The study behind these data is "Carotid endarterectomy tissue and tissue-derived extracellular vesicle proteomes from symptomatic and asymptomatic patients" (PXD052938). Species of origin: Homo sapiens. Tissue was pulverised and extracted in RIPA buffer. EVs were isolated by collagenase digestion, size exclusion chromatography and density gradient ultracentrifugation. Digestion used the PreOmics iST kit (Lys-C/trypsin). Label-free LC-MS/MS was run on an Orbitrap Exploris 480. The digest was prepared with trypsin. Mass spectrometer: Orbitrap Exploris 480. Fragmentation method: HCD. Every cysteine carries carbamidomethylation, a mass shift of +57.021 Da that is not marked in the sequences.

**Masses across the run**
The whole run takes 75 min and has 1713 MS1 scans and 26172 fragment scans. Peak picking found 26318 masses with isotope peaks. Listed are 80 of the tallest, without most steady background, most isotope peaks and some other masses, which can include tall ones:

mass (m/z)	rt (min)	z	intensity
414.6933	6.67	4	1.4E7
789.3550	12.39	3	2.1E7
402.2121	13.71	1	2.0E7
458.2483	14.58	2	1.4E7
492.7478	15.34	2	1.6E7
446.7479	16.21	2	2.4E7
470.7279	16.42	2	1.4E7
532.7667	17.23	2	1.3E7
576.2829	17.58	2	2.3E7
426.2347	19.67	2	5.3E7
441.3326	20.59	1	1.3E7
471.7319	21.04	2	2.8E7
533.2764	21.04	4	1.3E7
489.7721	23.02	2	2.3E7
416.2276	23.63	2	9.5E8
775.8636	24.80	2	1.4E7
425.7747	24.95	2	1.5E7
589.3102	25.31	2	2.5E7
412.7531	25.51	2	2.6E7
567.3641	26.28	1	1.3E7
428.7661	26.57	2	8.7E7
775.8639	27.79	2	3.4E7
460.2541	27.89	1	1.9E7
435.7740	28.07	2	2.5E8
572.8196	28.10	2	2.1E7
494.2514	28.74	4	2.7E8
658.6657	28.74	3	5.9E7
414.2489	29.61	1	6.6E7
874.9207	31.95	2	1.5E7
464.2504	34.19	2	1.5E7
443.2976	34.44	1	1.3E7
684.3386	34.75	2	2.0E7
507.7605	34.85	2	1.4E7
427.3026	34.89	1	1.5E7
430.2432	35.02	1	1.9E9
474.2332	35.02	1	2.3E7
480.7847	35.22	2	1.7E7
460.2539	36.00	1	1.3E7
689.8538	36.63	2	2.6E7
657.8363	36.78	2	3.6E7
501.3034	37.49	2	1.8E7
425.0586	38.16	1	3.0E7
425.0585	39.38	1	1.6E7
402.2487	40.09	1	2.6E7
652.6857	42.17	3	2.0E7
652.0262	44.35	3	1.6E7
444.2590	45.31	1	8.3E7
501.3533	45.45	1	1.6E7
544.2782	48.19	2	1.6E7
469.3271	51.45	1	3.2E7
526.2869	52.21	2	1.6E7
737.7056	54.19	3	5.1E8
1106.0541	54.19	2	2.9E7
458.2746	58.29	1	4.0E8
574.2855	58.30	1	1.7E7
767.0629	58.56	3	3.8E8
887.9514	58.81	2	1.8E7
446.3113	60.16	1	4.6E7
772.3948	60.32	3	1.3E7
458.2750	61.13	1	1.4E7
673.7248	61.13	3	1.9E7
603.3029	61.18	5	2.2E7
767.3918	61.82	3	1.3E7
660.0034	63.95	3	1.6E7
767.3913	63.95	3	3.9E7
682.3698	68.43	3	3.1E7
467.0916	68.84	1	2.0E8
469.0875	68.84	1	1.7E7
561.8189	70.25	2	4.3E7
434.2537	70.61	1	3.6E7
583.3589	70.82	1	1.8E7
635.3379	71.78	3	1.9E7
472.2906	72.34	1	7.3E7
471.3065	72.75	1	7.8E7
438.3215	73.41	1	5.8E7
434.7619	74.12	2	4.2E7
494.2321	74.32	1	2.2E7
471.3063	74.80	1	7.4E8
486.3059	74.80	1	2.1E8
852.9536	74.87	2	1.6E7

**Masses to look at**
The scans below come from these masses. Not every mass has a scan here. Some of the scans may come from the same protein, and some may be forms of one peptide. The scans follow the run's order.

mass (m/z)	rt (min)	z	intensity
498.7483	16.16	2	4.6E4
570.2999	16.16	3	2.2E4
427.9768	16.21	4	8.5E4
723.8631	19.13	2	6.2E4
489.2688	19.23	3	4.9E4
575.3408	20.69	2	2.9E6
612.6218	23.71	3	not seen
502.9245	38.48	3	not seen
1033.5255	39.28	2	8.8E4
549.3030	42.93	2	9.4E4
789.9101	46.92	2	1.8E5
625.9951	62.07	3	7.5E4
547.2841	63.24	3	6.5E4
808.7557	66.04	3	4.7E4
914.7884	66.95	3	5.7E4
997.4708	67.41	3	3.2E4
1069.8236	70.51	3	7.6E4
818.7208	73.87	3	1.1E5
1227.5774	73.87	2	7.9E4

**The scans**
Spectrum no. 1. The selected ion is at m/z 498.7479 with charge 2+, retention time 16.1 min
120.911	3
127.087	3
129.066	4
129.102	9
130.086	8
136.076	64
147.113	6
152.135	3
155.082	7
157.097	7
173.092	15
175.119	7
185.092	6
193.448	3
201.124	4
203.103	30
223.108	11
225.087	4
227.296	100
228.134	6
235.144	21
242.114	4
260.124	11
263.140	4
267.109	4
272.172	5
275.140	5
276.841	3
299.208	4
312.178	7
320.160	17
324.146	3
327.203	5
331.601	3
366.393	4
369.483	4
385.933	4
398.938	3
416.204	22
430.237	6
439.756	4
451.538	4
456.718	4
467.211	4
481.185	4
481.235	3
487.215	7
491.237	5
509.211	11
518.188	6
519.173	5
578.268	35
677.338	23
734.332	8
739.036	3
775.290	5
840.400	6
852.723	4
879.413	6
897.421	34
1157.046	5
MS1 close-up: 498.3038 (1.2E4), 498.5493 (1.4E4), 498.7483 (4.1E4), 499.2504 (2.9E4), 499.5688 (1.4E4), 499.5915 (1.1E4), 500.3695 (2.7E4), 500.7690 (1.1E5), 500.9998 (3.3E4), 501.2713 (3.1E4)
Fragment annotation: 129.102 a2+ | 136.076 imm. Y | 157.097 b2+ | 175.119 y1+ | 320.160 b3+ | 416.204 y3-H2O+ | 491.237 y4+ | 578.268 y5+ | 677.338 y6+ | 840.400 y7+ | 879.413 y8-H2O+ | 897.421 y8+
Top hit: VGYVSGW[Oxidation]GR (moderate)
From: Haptoglobin (HP, P00738), if the peptide is right

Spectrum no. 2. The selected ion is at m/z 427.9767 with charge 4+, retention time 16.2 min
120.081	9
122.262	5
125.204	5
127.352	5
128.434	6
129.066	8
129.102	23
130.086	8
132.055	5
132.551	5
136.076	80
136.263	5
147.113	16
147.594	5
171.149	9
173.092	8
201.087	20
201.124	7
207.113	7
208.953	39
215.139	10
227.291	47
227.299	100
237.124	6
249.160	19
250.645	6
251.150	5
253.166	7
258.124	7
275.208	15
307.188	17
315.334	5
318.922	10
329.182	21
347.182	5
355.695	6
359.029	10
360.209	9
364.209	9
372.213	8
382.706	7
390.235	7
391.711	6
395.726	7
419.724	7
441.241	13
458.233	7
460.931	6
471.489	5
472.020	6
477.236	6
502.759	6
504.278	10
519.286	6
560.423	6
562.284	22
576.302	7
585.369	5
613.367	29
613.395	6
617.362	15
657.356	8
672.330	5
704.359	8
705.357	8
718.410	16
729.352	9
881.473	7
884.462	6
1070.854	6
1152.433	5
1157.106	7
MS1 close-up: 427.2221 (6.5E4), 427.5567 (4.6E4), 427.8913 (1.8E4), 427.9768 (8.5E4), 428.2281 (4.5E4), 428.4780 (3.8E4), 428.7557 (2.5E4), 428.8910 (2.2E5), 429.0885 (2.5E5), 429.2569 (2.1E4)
Fragment annotation: 129.102 y1-H2O+ | 130.086 y1-NH3+ | 136.076 imm. Y | 147.113 y1+ | 250.645 b4++ | 253.166 b2-NH3+ | 275.208 y2+ | 329.182 internal TLN | 390.235 y3+ | 441.241 y7++ | 504.278 y4+ | 519.286 y9++ | 617.362 y5+ | 672.330 b6+ | 718.410 y6+ | 729.352 b7+ | 881.473 y7+
Top hit: LRTEGDGVYTLNDKK (very strong)
From: Haptoglobin (HP, P00738) (or a close relative)

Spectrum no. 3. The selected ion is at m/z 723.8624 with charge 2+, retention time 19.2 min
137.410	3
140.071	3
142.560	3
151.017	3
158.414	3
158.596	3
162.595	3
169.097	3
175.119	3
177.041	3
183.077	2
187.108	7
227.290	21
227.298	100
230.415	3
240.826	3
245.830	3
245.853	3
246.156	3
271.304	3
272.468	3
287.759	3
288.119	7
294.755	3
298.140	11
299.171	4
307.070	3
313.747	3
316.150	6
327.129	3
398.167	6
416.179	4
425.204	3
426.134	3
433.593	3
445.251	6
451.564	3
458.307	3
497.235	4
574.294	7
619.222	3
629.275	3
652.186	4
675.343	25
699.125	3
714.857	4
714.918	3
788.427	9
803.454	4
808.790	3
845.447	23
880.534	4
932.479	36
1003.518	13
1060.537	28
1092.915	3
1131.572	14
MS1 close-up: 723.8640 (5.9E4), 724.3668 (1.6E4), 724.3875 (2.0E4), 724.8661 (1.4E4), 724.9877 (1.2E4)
Fragment annotation: 169.097 b2-H2O+ | 175.119 y1+ | 187.108 b2+ | 246.156 y2+ | 288.119 internal SEA | 298.140 b3-H2O+ | 316.150 b3+ | 445.251 y4+ | 497.235 b6-H2O+ | 574.294 y5+ | 675.343 y6+ | 714.857 parent-H2O++ | 788.427 y7+ | 845.447 y8+ | 932.479 y9+ | 1003.518 y10+ | 1060.537 y11+ | 1131.572 y12+
Top hit: VSEAGASGITEAQAR (very strong)
From: SUN domain-containing protein 1 (SUN1, O94901)

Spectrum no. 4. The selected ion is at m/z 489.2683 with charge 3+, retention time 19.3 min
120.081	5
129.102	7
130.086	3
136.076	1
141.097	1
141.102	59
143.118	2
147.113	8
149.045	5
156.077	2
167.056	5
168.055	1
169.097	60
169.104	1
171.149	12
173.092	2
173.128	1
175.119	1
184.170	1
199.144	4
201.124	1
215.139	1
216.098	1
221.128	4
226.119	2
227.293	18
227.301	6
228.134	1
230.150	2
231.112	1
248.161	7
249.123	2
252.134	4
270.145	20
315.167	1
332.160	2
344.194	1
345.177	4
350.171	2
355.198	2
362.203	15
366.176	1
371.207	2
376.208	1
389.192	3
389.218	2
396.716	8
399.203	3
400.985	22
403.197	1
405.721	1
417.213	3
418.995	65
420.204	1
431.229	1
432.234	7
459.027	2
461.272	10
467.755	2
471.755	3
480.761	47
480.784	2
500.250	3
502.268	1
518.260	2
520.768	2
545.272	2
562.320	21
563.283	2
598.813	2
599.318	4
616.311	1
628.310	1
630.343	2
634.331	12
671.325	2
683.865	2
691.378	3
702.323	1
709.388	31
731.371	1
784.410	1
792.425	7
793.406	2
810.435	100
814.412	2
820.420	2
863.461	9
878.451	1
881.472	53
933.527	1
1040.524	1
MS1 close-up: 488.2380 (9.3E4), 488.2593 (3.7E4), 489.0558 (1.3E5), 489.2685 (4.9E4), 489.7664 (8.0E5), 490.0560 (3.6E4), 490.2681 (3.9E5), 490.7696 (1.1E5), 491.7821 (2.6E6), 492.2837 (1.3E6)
Fragment annotation: 136.076 imm. Y | 156.077 y1+ | 171.149 a2+ | 199.144 b2+ | 520.768 y9++ | 598.813 y11++ | 634.331 y12++ | 671.325 y5+ | 683.865 y13++ | 784.410 y6+ | 1040.524 y9+
Top hit: VVAGVANALAH[Oxidation]KYH (very weak)
From: Hemoglobin subunit beta (HBB, P68871) (or a close relative), if the peptide is right

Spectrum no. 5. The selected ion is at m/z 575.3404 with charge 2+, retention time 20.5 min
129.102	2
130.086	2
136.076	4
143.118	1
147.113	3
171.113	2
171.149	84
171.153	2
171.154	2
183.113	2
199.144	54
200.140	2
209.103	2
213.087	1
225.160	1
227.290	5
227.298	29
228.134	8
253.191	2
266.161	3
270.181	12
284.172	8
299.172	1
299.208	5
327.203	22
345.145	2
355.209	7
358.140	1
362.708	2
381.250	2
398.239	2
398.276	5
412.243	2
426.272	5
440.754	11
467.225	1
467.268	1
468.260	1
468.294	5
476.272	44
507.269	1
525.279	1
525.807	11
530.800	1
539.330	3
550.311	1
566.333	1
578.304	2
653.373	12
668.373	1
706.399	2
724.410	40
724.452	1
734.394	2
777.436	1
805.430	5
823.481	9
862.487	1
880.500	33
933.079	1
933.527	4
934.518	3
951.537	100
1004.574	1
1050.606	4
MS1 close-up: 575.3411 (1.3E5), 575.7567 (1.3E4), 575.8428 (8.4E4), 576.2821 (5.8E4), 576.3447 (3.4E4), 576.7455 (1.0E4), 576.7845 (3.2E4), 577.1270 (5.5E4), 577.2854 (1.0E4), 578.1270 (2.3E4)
Fragment annotation: 129.102 y1-H2O+ | 130.086 y1-NH3+ | 143.118 internal VA-CO | 147.113 y1+ | 171.113 internal VA | 171.149 a2+ | 199.144 b2+ | 209.103 internal AH | 228.134 internal VAG | 266.161 y2-H2O+ | 270.181 b3+ | 284.172 y2+ | 299.172 internal NAL | 299.208 a4+ | 327.203 b4+ | 355.209 y3+ | 362.708 y7++ | 398.276 a5+ | 412.243 y8++ | 426.272 b5+ | 440.754 y9++ | 468.294 y4+ | 476.272 y10++ | 525.807 y11++ | 539.330 y5+ | 566.333 parent-H2O++ | 653.373 y6+ | 724.410 y7+ | 823.481 y8+ | 880.500 y9+ | 934.518 y10-NH3+ | 951.537 y10+ | 1050.606 y11+
Top hit: VVAGVANALAHK (very strong)
From: Hemoglobin subunit beta (HBB, P68871) (or a close relative)

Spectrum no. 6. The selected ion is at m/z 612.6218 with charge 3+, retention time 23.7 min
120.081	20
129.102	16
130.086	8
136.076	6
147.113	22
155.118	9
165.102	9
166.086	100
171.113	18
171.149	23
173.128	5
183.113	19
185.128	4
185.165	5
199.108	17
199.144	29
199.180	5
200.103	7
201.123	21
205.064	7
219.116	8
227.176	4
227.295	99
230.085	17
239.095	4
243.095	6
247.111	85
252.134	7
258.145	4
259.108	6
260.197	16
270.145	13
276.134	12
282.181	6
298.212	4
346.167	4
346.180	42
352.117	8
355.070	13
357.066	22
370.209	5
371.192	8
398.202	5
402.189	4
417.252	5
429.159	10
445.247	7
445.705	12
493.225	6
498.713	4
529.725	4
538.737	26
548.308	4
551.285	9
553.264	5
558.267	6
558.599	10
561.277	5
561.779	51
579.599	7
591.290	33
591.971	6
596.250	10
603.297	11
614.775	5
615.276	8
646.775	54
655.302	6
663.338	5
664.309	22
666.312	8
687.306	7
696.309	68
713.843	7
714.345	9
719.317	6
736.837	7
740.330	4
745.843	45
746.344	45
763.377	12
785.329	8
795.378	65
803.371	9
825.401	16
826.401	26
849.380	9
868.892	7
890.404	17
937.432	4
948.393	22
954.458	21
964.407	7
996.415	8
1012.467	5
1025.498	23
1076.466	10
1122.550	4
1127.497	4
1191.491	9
Fragment annotation: 129.102 y1-H2O+ | 130.086 y1-NH3+ | 147.113 y1+ | 183.113 b2-CH4SO+ | 219.116 a2+ | 247.111 b2+ | 260.197 y2+ | 282.181 b3-CH4SO+ | 298.212 internal VVV | 346.180 b3+ | 402.189 y7++ | 417.252 a4+ | 445.247 b4+ | 445.705 y8++ | 538.737 y10++ | 551.285 y5+ | 579.599 y16+++ | 591.290 parent-CH4SO+++ | 596.250 y11++ | 614.775 y12-CH4SO++ | 646.775 y12++ | 664.309 y13-CH4SO++ | 666.312 y6+ | 687.306 y13-H2O++ | 696.309 y13++ | 713.843 y14-CH4SO++ | 714.345 y14-CH4SO++ M+1 | 736.837 y14-H2O++ | 745.843 y14++ | 746.344 y14++ M+1 | 763.377 y15-CH4SO++ | 795.378 y15++ | 803.371 y7+ | 826.401 y8-CH4SO+ | 868.892 y16++ | 890.404 y8+ | 1012.467 y10-CH4SO+ | 1076.466 y10+ | 1127.497 y11-CH4SO+ | 1191.491 y11+
Top hit: VM[Oxidation]VVVTDGESHDGSM[Oxidation]LK (very strong)
From: Integrin alpha-2 (ITGA2, P17301)

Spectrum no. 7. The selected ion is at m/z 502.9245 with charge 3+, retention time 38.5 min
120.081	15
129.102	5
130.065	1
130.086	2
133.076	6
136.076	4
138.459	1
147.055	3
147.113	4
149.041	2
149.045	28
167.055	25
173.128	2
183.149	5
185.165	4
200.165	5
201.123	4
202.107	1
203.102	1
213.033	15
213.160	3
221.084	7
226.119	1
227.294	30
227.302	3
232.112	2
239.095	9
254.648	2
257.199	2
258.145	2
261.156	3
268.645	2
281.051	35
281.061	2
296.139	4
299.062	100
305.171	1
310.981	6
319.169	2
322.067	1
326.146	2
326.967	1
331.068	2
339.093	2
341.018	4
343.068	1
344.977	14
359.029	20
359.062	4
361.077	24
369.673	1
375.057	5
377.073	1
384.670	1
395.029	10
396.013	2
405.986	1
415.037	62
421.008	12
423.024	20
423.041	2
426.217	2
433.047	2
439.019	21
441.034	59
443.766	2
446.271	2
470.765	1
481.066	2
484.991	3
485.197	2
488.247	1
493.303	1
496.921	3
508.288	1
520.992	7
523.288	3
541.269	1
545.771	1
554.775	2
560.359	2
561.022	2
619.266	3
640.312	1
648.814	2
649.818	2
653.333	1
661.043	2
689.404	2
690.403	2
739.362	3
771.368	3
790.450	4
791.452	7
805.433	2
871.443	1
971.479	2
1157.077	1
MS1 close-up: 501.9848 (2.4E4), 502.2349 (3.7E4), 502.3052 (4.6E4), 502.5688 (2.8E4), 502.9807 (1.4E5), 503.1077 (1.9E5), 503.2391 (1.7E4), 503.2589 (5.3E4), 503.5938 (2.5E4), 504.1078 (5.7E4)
Fragment annotation: 120.081 imm. F | 129.102 y1-H2O+ | 130.086 y1-NH3+ | 147.113 y1+ | 183.149 a2+ | 261.156 y2+ | 268.645 b5++ | 319.169 b6++ | 426.217 b8++ | 496.921 parent-H2O+++ | 541.269 b10-H2O++ | 545.771 y9-H2O++ | 554.775 y9++ | 648.814 y11++ | 771.368 y6+ | 971.479 y8+
Top hit: PISTHTVDFTFNK (moderate)
From: Integrin beta-5 (ITGB5, P18084), if the peptide is right

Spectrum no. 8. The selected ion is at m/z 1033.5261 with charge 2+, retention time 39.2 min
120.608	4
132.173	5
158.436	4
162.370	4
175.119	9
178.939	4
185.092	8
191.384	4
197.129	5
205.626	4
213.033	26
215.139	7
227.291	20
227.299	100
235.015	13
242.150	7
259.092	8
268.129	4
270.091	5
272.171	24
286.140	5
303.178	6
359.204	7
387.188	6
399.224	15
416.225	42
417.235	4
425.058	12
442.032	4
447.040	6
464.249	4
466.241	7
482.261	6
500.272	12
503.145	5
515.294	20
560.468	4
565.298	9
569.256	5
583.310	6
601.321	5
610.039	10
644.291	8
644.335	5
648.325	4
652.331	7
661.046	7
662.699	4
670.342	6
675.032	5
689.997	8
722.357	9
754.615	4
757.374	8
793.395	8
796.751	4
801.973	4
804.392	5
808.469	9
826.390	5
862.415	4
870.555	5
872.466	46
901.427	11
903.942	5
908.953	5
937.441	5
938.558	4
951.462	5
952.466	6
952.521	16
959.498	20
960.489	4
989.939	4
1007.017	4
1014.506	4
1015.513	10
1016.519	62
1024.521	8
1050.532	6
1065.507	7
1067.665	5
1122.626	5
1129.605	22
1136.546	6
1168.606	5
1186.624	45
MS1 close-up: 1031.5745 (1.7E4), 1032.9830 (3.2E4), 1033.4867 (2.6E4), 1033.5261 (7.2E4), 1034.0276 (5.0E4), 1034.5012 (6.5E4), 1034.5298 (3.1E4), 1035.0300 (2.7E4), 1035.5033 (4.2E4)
Fragment annotation: 175.119 y1+ | 185.092 internal SP | 197.129 b2-H2O+ | 215.139 b2+ | 272.171 y2+ | 359.204 y3+ | 399.224 b4-H2O+ | 416.225 y4+ | 417.235 b4+ | 500.272 b5-H2O+ | 515.294 y5+ | 601.321 b6-H2O+ | 793.395 b8+ | 808.469 y8-CH4SO+ | 862.415 b9-H2O+ | 872.466 y8+ | 937.441 b10+ | 952.521 y10-CH4SO+ | 959.498 y9+ | 1016.519 y10+ | 1024.521 parent-H2O++ | 1050.532 b11+ | 1122.626 y12-CH4SO+ | 1129.605 y11+ | 1168.606 y12-H2O+ | 1186.624 y12+
Top hit: ITTTTTSSSGLGSPM[Oxidation]IVGSPR (moderate); else ITTTTTSSSGLGSP[Oxidation]MIVGSPR (very weak)
From: Myeloid-associated differentiation marker (MYADM, Q96S97)

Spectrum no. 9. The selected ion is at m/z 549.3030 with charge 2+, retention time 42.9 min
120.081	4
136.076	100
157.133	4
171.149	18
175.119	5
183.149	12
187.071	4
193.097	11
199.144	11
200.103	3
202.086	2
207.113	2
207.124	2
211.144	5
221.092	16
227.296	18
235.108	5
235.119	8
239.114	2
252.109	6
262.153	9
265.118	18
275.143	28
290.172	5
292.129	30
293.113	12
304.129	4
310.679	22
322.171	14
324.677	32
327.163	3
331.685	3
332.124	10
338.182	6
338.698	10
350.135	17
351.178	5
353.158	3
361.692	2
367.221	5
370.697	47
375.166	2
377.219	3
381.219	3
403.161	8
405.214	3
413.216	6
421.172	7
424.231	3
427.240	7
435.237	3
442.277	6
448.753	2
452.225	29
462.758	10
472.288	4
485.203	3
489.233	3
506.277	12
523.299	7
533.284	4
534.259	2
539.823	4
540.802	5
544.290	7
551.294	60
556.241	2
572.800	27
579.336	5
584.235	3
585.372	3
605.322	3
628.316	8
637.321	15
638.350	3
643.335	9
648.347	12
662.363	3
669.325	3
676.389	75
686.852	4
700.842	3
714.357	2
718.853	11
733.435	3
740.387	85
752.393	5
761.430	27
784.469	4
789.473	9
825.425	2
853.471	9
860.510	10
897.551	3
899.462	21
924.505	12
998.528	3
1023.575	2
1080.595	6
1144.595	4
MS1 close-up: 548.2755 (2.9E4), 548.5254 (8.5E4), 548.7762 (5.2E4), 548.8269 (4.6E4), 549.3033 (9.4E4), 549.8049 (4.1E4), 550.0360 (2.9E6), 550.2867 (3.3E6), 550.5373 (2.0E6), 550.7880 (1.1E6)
Fragment annotation: 120.081 imm. F | 136.076 imm. Y | 171.149 a2+ | 199.144 b2+ | 638.350 y5+ | 752.393 y6+ | 899.462 y7+ | 998.528 y8+
Top hit: VVFNLNTYK (strong)
From: Integrin alpha-2 (ITGA2, P17301)
Apparently also in the isolation window: QALAQISLPR/2 at m/z 548.83, with 175.119 y1+ | 200.103 b2+ | 472.288 y4+ | 585.372 y5+ | 784.469 y7+ | 897.551 y8+

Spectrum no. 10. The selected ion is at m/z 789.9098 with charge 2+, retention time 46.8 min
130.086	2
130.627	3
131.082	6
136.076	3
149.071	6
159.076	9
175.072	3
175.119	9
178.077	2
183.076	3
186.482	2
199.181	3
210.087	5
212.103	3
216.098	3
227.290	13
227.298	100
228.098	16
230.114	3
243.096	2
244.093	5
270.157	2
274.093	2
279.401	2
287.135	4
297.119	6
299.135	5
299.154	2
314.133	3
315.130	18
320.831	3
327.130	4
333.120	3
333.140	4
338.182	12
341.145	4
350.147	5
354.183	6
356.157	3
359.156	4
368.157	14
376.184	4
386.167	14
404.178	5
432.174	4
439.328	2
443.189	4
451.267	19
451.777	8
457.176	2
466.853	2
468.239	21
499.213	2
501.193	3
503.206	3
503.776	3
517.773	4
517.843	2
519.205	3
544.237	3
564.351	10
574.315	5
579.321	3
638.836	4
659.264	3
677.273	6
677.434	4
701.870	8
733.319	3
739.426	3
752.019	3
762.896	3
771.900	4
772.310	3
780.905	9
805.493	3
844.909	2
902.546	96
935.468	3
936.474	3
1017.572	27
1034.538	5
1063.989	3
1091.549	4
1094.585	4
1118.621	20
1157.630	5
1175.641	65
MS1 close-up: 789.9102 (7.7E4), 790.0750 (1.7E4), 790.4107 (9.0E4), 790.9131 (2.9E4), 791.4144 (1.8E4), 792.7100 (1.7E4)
Fragment annotation: 131.082 a2+ | 136.076 imm. Y | 159.076 b2+ | 175.072 internal SS | 175.119 y1+ | 212.103 internal AGT-H2O | 216.098 internal SAG | 228.098 b3-H2O+ | 230.114 internal AGT | 314.133 internal TDP | 315.130 b4-H2O+ | 333.140 b4+ | 338.182 y2+ | 341.145 internal DPQ | 376.184 a5+ | 386.167 b5-H2O+ | 404.178 b5+ | 443.189 b6-H2O+ | 451.267 y3+ | 451.777 y7++ | 544.237 b7-H2O+ | 564.351 y4+ | 579.321 y10-H2O++ | 659.264 b8-H2O+ | 677.273 b8+ | 677.434 y5+ | 701.870 y13-H2O++ | 780.905 parent-H2O++ | 805.493 y6+ | 902.546 y7+ | 1017.572 y8+ | 1118.621 y9+ | 1157.630 y10-H2O+ | 1175.641 y10+
Top hit: ASSSAGTDPQLLLYR (very strong)
From: Chondroitin sulfate proteoglycan 4 (CSPG4, Q6UVK1)

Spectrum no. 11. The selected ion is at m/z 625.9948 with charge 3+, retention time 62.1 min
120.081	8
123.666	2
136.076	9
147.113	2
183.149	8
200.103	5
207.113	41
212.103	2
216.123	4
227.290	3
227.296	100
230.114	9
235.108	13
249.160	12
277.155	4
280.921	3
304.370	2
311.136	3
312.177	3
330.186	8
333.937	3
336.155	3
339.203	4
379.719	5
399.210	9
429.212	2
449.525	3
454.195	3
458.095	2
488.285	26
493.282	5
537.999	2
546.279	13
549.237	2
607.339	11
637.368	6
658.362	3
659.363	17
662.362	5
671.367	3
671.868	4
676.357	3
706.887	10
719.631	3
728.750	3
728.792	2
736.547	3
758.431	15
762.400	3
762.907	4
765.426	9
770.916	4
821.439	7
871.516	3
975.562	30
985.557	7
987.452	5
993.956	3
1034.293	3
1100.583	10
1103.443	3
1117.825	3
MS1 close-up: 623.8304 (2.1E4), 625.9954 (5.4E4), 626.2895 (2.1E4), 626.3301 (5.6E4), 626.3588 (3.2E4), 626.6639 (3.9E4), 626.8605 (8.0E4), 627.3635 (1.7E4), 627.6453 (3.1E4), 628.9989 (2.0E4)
Fragment annotation: 120.081 imm. F | 200.103 internal QA | 207.113 a2+ | 212.103 internal TQ-H2O | 230.114 internal TQ | 235.108 b2+ | 312.177 y2+ | 330.186 y5++ | 336.155 b3+ | 379.719 y6++ | 399.210 y3+ | 429.212 internal TQAQ | 493.282 y9++ | 546.279 y4+ | 607.339 y11++ | 659.363 y5+ | 662.362 y12-H2O++ | 671.367 y12++ | 671.868 y12++ M+1 | 706.887 y13++ | 758.431 y6+ | 762.400 y14-NH3++ | 762.907 y14-NH3++ M+1 | 770.916 y14++ | 821.439 y15++ | 871.516 y7+ | 985.557 y9+ | 987.452 b10-H2O+ | 1100.583 y10+
Top hit: SFTQAQLDGGLVLFSHR (very strong)
From: Chondroitin sulfate proteoglycan 4 (CSPG4, Q6UVK1)

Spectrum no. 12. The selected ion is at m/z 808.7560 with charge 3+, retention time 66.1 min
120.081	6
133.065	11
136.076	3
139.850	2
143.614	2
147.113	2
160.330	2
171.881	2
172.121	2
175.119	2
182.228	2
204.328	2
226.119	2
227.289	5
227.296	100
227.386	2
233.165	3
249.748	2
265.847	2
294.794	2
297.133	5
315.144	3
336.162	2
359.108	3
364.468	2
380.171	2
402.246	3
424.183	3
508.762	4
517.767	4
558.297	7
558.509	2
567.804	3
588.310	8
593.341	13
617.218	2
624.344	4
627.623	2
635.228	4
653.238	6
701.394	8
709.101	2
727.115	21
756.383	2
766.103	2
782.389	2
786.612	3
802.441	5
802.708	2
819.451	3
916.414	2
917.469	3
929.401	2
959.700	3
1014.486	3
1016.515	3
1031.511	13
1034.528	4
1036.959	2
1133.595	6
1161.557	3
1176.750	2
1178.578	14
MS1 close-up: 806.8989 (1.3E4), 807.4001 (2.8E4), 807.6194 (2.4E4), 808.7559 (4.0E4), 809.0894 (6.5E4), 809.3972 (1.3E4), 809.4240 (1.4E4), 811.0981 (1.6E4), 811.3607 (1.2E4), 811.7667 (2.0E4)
Fragment annotation: 120.081 imm. F | 175.119 y1+ | 402.246 y3+ | 508.762 b10-H2O++ | 517.767 b10++ | 558.297 b11-H2O++ | 588.310 y5+ | 593.341 b6+ | 701.394 y6+ | 802.441 y7+ | 917.469 y8+ | 1014.486 y9-NH3+ | 1016.515 b10-H2O+ | 1031.511 y9+ | 1034.528 b10+ | 1133.595 b11+ | 1161.557 y10-NH3+ | 1178.578 y10+
Top hit: SHIGVVPQDTVLFNDTIADNIR (very strong)
From: ATP-binding cassette sub-family B member 6 (ABCB6, Q9NP58)

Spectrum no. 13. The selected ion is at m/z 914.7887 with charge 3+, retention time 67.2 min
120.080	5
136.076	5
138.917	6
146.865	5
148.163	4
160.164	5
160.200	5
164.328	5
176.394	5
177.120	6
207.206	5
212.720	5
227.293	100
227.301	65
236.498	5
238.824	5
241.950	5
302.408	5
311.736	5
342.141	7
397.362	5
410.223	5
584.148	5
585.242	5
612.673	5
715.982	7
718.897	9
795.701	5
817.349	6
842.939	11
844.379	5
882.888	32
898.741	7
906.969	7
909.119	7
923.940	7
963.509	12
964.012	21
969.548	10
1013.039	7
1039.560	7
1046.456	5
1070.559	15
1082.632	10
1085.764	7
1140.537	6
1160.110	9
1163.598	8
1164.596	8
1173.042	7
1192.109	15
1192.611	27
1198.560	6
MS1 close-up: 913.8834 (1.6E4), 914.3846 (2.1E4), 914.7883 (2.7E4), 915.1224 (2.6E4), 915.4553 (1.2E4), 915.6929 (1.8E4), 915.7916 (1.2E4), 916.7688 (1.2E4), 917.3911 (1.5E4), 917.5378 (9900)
Fragment annotation: 342.141 b5-H2O+ | 585.242 b7-H2O+ | 718.897 y13++ | 817.349 b9+ | 842.939 y15++ | 906.969 y16++ | 909.119 parent-NH3+++ | 963.509 y17++ | 964.012 y17++ M+1 | 969.548 y9+ | 1013.039 y18++ | 1070.559 y19++ | 1082.632 y10+ | 1160.110 y21-CH4SO++ | 1163.598 y20++ | 1192.109 y21++ | 1192.611 y21++ M+1
Top hit: GSGSAGWDVIQM[Oxidation]TPQEIAVNLRPGDK (strong)
From: Integrin beta-5 (ITGB5, P18084)

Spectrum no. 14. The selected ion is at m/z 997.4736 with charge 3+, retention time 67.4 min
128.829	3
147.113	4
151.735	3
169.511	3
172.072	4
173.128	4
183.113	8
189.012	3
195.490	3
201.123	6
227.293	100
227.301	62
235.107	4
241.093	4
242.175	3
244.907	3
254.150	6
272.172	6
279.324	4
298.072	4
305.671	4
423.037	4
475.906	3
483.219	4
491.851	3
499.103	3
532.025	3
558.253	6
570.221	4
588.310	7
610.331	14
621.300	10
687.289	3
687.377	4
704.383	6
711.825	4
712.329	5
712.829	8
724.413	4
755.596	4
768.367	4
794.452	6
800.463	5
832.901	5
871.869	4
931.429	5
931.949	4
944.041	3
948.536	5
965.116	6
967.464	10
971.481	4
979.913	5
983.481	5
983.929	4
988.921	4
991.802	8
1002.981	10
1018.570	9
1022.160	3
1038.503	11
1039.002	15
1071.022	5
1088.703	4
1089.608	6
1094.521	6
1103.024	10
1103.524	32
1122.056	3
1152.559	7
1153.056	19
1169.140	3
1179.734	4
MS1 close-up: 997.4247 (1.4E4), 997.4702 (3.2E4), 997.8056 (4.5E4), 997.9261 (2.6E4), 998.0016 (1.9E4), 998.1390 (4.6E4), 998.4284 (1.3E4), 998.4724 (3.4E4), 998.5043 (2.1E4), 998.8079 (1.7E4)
Fragment annotation: 173.128 a2+ | 183.113 b2-H2O+ | 201.123 b2+ | 254.150 b3-H2O+ | 558.253 b6+ | 621.300 y5+ | 687.289 b7+ | 711.825 y12++ | 712.329 y12++ M+1 | 712.829 y12++ M+2 | 768.367 y6+ | 931.949 y17++ | 967.464 y18++ | 991.802 parent-NH3+++ | 1002.981 b21++ | 1038.503 y20++ | 1039.002 y20++ M+1 | 1071.022 y21-CH4SO++ | 1094.521 y21-NH3++ | 1103.024 y21++ | 1152.559 y22++
Top hit: VTAGNDEVEAAAQAAGIHDAIM[Oxidation]AFPEGYR (strong)
From: ATP-binding cassette sub-family B member 6 (ABCB6, Q9NP58)

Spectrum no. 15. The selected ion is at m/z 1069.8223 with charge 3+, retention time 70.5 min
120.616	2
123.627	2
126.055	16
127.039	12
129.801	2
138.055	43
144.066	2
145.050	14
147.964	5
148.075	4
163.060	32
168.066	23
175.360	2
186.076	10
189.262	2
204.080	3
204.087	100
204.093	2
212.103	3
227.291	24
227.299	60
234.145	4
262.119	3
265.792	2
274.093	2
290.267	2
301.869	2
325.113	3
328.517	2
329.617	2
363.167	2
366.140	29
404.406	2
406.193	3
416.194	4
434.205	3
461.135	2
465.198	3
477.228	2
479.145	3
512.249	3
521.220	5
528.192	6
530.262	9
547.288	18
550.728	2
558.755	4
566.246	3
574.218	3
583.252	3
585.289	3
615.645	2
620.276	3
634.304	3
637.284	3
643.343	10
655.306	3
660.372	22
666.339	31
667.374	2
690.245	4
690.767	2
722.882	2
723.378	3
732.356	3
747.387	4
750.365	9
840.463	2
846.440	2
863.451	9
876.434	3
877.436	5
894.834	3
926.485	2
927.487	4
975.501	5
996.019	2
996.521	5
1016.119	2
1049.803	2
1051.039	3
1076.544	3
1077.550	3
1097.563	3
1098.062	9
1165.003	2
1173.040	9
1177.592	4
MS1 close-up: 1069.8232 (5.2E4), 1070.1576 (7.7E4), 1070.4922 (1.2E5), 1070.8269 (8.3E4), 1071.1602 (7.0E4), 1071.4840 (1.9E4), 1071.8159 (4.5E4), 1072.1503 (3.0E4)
Fragment annotation: 138.055 oxonium HexNAc fragment | 144.066 oxonium HexNAc fragment | 168.066 oxonium HexNAc-2H2O | 186.076 oxonium HexNAc-H2O | 204.087 oxonium HexNAc | 234.145 y2+ | 262.119 b2+ | 363.167 b3+ | 366.140 oxonium HexHexNAc | 406.193 y4+ | 416.194 b4-H2O+ | 434.205 b4+ | 521.220 y5+ | 528.192 oxonium Hex2HexNAc | 530.262 b5-NH3+ | 547.288 b5+ | 585.289 internal PGTTVE | 634.304 y6+ | 643.343 b6-NH3+ | 660.372 b6+ | 666.339 y13++ | 722.882 y14++ | 723.378 y14++ M+1 | 747.387 y7+ | 876.434 y8+ | 975.501 y9+ | 996.019 Y0++ | 1076.544 y10+ | 1077.550 y10+ M+1 | 1097.563 Y1++ | 1177.592 y11+
Top hit: N[Glycan:HexNAc2Hex5]FTALIPGTTVEILDGDSK (strong)
From: Integrin beta-5 (ITGB5, P18084)

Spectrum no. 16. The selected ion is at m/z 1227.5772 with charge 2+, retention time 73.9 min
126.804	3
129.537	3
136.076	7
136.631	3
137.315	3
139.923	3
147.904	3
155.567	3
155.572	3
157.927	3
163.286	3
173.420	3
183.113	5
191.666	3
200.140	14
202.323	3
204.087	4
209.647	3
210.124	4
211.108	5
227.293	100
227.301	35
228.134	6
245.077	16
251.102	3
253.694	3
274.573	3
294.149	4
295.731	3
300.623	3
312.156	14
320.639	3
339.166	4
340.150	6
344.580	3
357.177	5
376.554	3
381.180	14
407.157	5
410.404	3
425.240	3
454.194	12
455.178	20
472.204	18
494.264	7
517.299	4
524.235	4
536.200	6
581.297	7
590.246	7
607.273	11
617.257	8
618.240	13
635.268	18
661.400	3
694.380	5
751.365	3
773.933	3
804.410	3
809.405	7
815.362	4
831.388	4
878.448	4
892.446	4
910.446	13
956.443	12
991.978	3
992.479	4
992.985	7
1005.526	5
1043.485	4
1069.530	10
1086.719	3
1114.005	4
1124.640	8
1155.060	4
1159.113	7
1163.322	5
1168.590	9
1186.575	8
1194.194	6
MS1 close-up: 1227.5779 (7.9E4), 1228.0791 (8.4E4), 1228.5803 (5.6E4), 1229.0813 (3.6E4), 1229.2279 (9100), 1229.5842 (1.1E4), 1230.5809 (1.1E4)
Fragment annotation: 136.076 imm. Y | 200.140 a2+ | 210.124 b2-H2O+ | 211.108 b2-NH3+ | 228.134 b2+ | 294.149 y2+ | 312.156 internal PVD | 339.166 b3-H2O+ | 340.150 b3-NH3+ | 357.177 b3+ | 381.180 y3+ | 425.240 internal PVDL | 454.194 b4-H2O+ | 455.178 b4-NH3+ | 472.204 b4+ | 494.264 y4+ | 517.299 y5-CH4SO+ | 581.297 y5+ | 607.273 a5+ | 617.257 b5-H2O+ | 618.240 b5-NH3+ | 635.268 b5+ | 694.380 y6+ | 751.365 internal PVDLYY | 809.405 y7+ | 831.388 b7+ | 878.448 y15-CH4SO++ | 892.446 y8-CH4SO+ | 910.446 y15++ | 956.443 y8+ | 991.978 y16++ | 992.479 y16++ M+1 | 992.985 y16++ M+2 | 1005.526 y9-CH4SO+ | 1069.530 y9+ | 1114.005 y18++ | 1168.590 y10-CH4SO+
Top hit: QVEDYPVDLYYLM[Oxidation]DLSLSM[Oxidation]K (very strong)
From: Integrin beta-5 (ITGB5, P18084)

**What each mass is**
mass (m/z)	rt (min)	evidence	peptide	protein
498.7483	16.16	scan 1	VGYVSGW[Oxidation]GR (uncertain)	HP, if the peptide is right
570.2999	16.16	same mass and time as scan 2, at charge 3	LRTEGDGVYTLNDKK	HP (or a close relative)
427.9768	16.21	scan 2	LRTEGDGVYTLNDKK	HP (or a close relative)
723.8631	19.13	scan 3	VSEAGASGITEAQAR	SUN1
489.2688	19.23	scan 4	VVAGVANALAH[Oxidation]KYH (only a guess)	HBB (or a close relative), if the peptide is right
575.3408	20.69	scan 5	VVAGVANALAHK	HBB (or a close relative)
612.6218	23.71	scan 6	VM[Oxidation]VVVTDGESHDGSM[Oxidation]LK	ITGA2
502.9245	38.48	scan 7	PISTHTVDFTFNK (uncertain)	ITGB5, if the peptide is right
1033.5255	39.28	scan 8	ITTTTTSSSGLGSPM[Oxidation]IVGSPR (site uncertain)	MYADM
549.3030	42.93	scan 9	VVFNLNTYK	ITGA2
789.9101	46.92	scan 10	ASSSAGTDPQLLLYR	CSPG4
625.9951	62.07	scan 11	SFTQAQLDGGLVLFSHR	CSPG4
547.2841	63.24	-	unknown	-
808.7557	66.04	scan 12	SHIGVVPQDTVLFNDTIADNIR	ABCB6
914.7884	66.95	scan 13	GSGSAGWDVIQM[Oxidation]TPQEIAVNLRPGDK	ITGB5
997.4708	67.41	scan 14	VTAGNDEVEAAAQAAGIHDAIM[Oxidation]AFPEGYR	ABCB6
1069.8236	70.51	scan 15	N[Glycan:HexNAc2Hex5]FTALIPGTTVEILDGDSK	ITGB5
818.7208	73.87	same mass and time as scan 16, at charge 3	QVEDYPVDLYYLM[Oxidation]DLSLSM[Oxidation]K	ITGB5
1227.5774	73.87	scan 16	QVEDYPVDLYYLM[Oxidation]DLSLSM[Oxidation]K	ITGB5

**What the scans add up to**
- Scans 6 and 9: 2 peptides of Integrin alpha-2 (ITGA2, P17301). These scans cover residues 222-230 and 277-293 of its 1181 residues.
- Scans 10 and 11: 2 peptides of Chondroitin sulfate proteoglycan 4 (CSPG4, Q6UVK1). These scans cover residues 1533-1549 and 1607-1621 of its 2322 residues.
- Scans 12 and 14: 2 peptides of ATP-binding cassette sub-family B member 6 (ABCB6, Q9NP58). These scans cover residues 664-685 and 689-717 of its 842 residues.
- Scans 13, 15 and 16: 3 peptides of Integrin beta-5 (ITGB5, P18084). These scans cover residues 98-123, 132-151 and 347-365 of its 799 residues. Scan 7 may belong here too.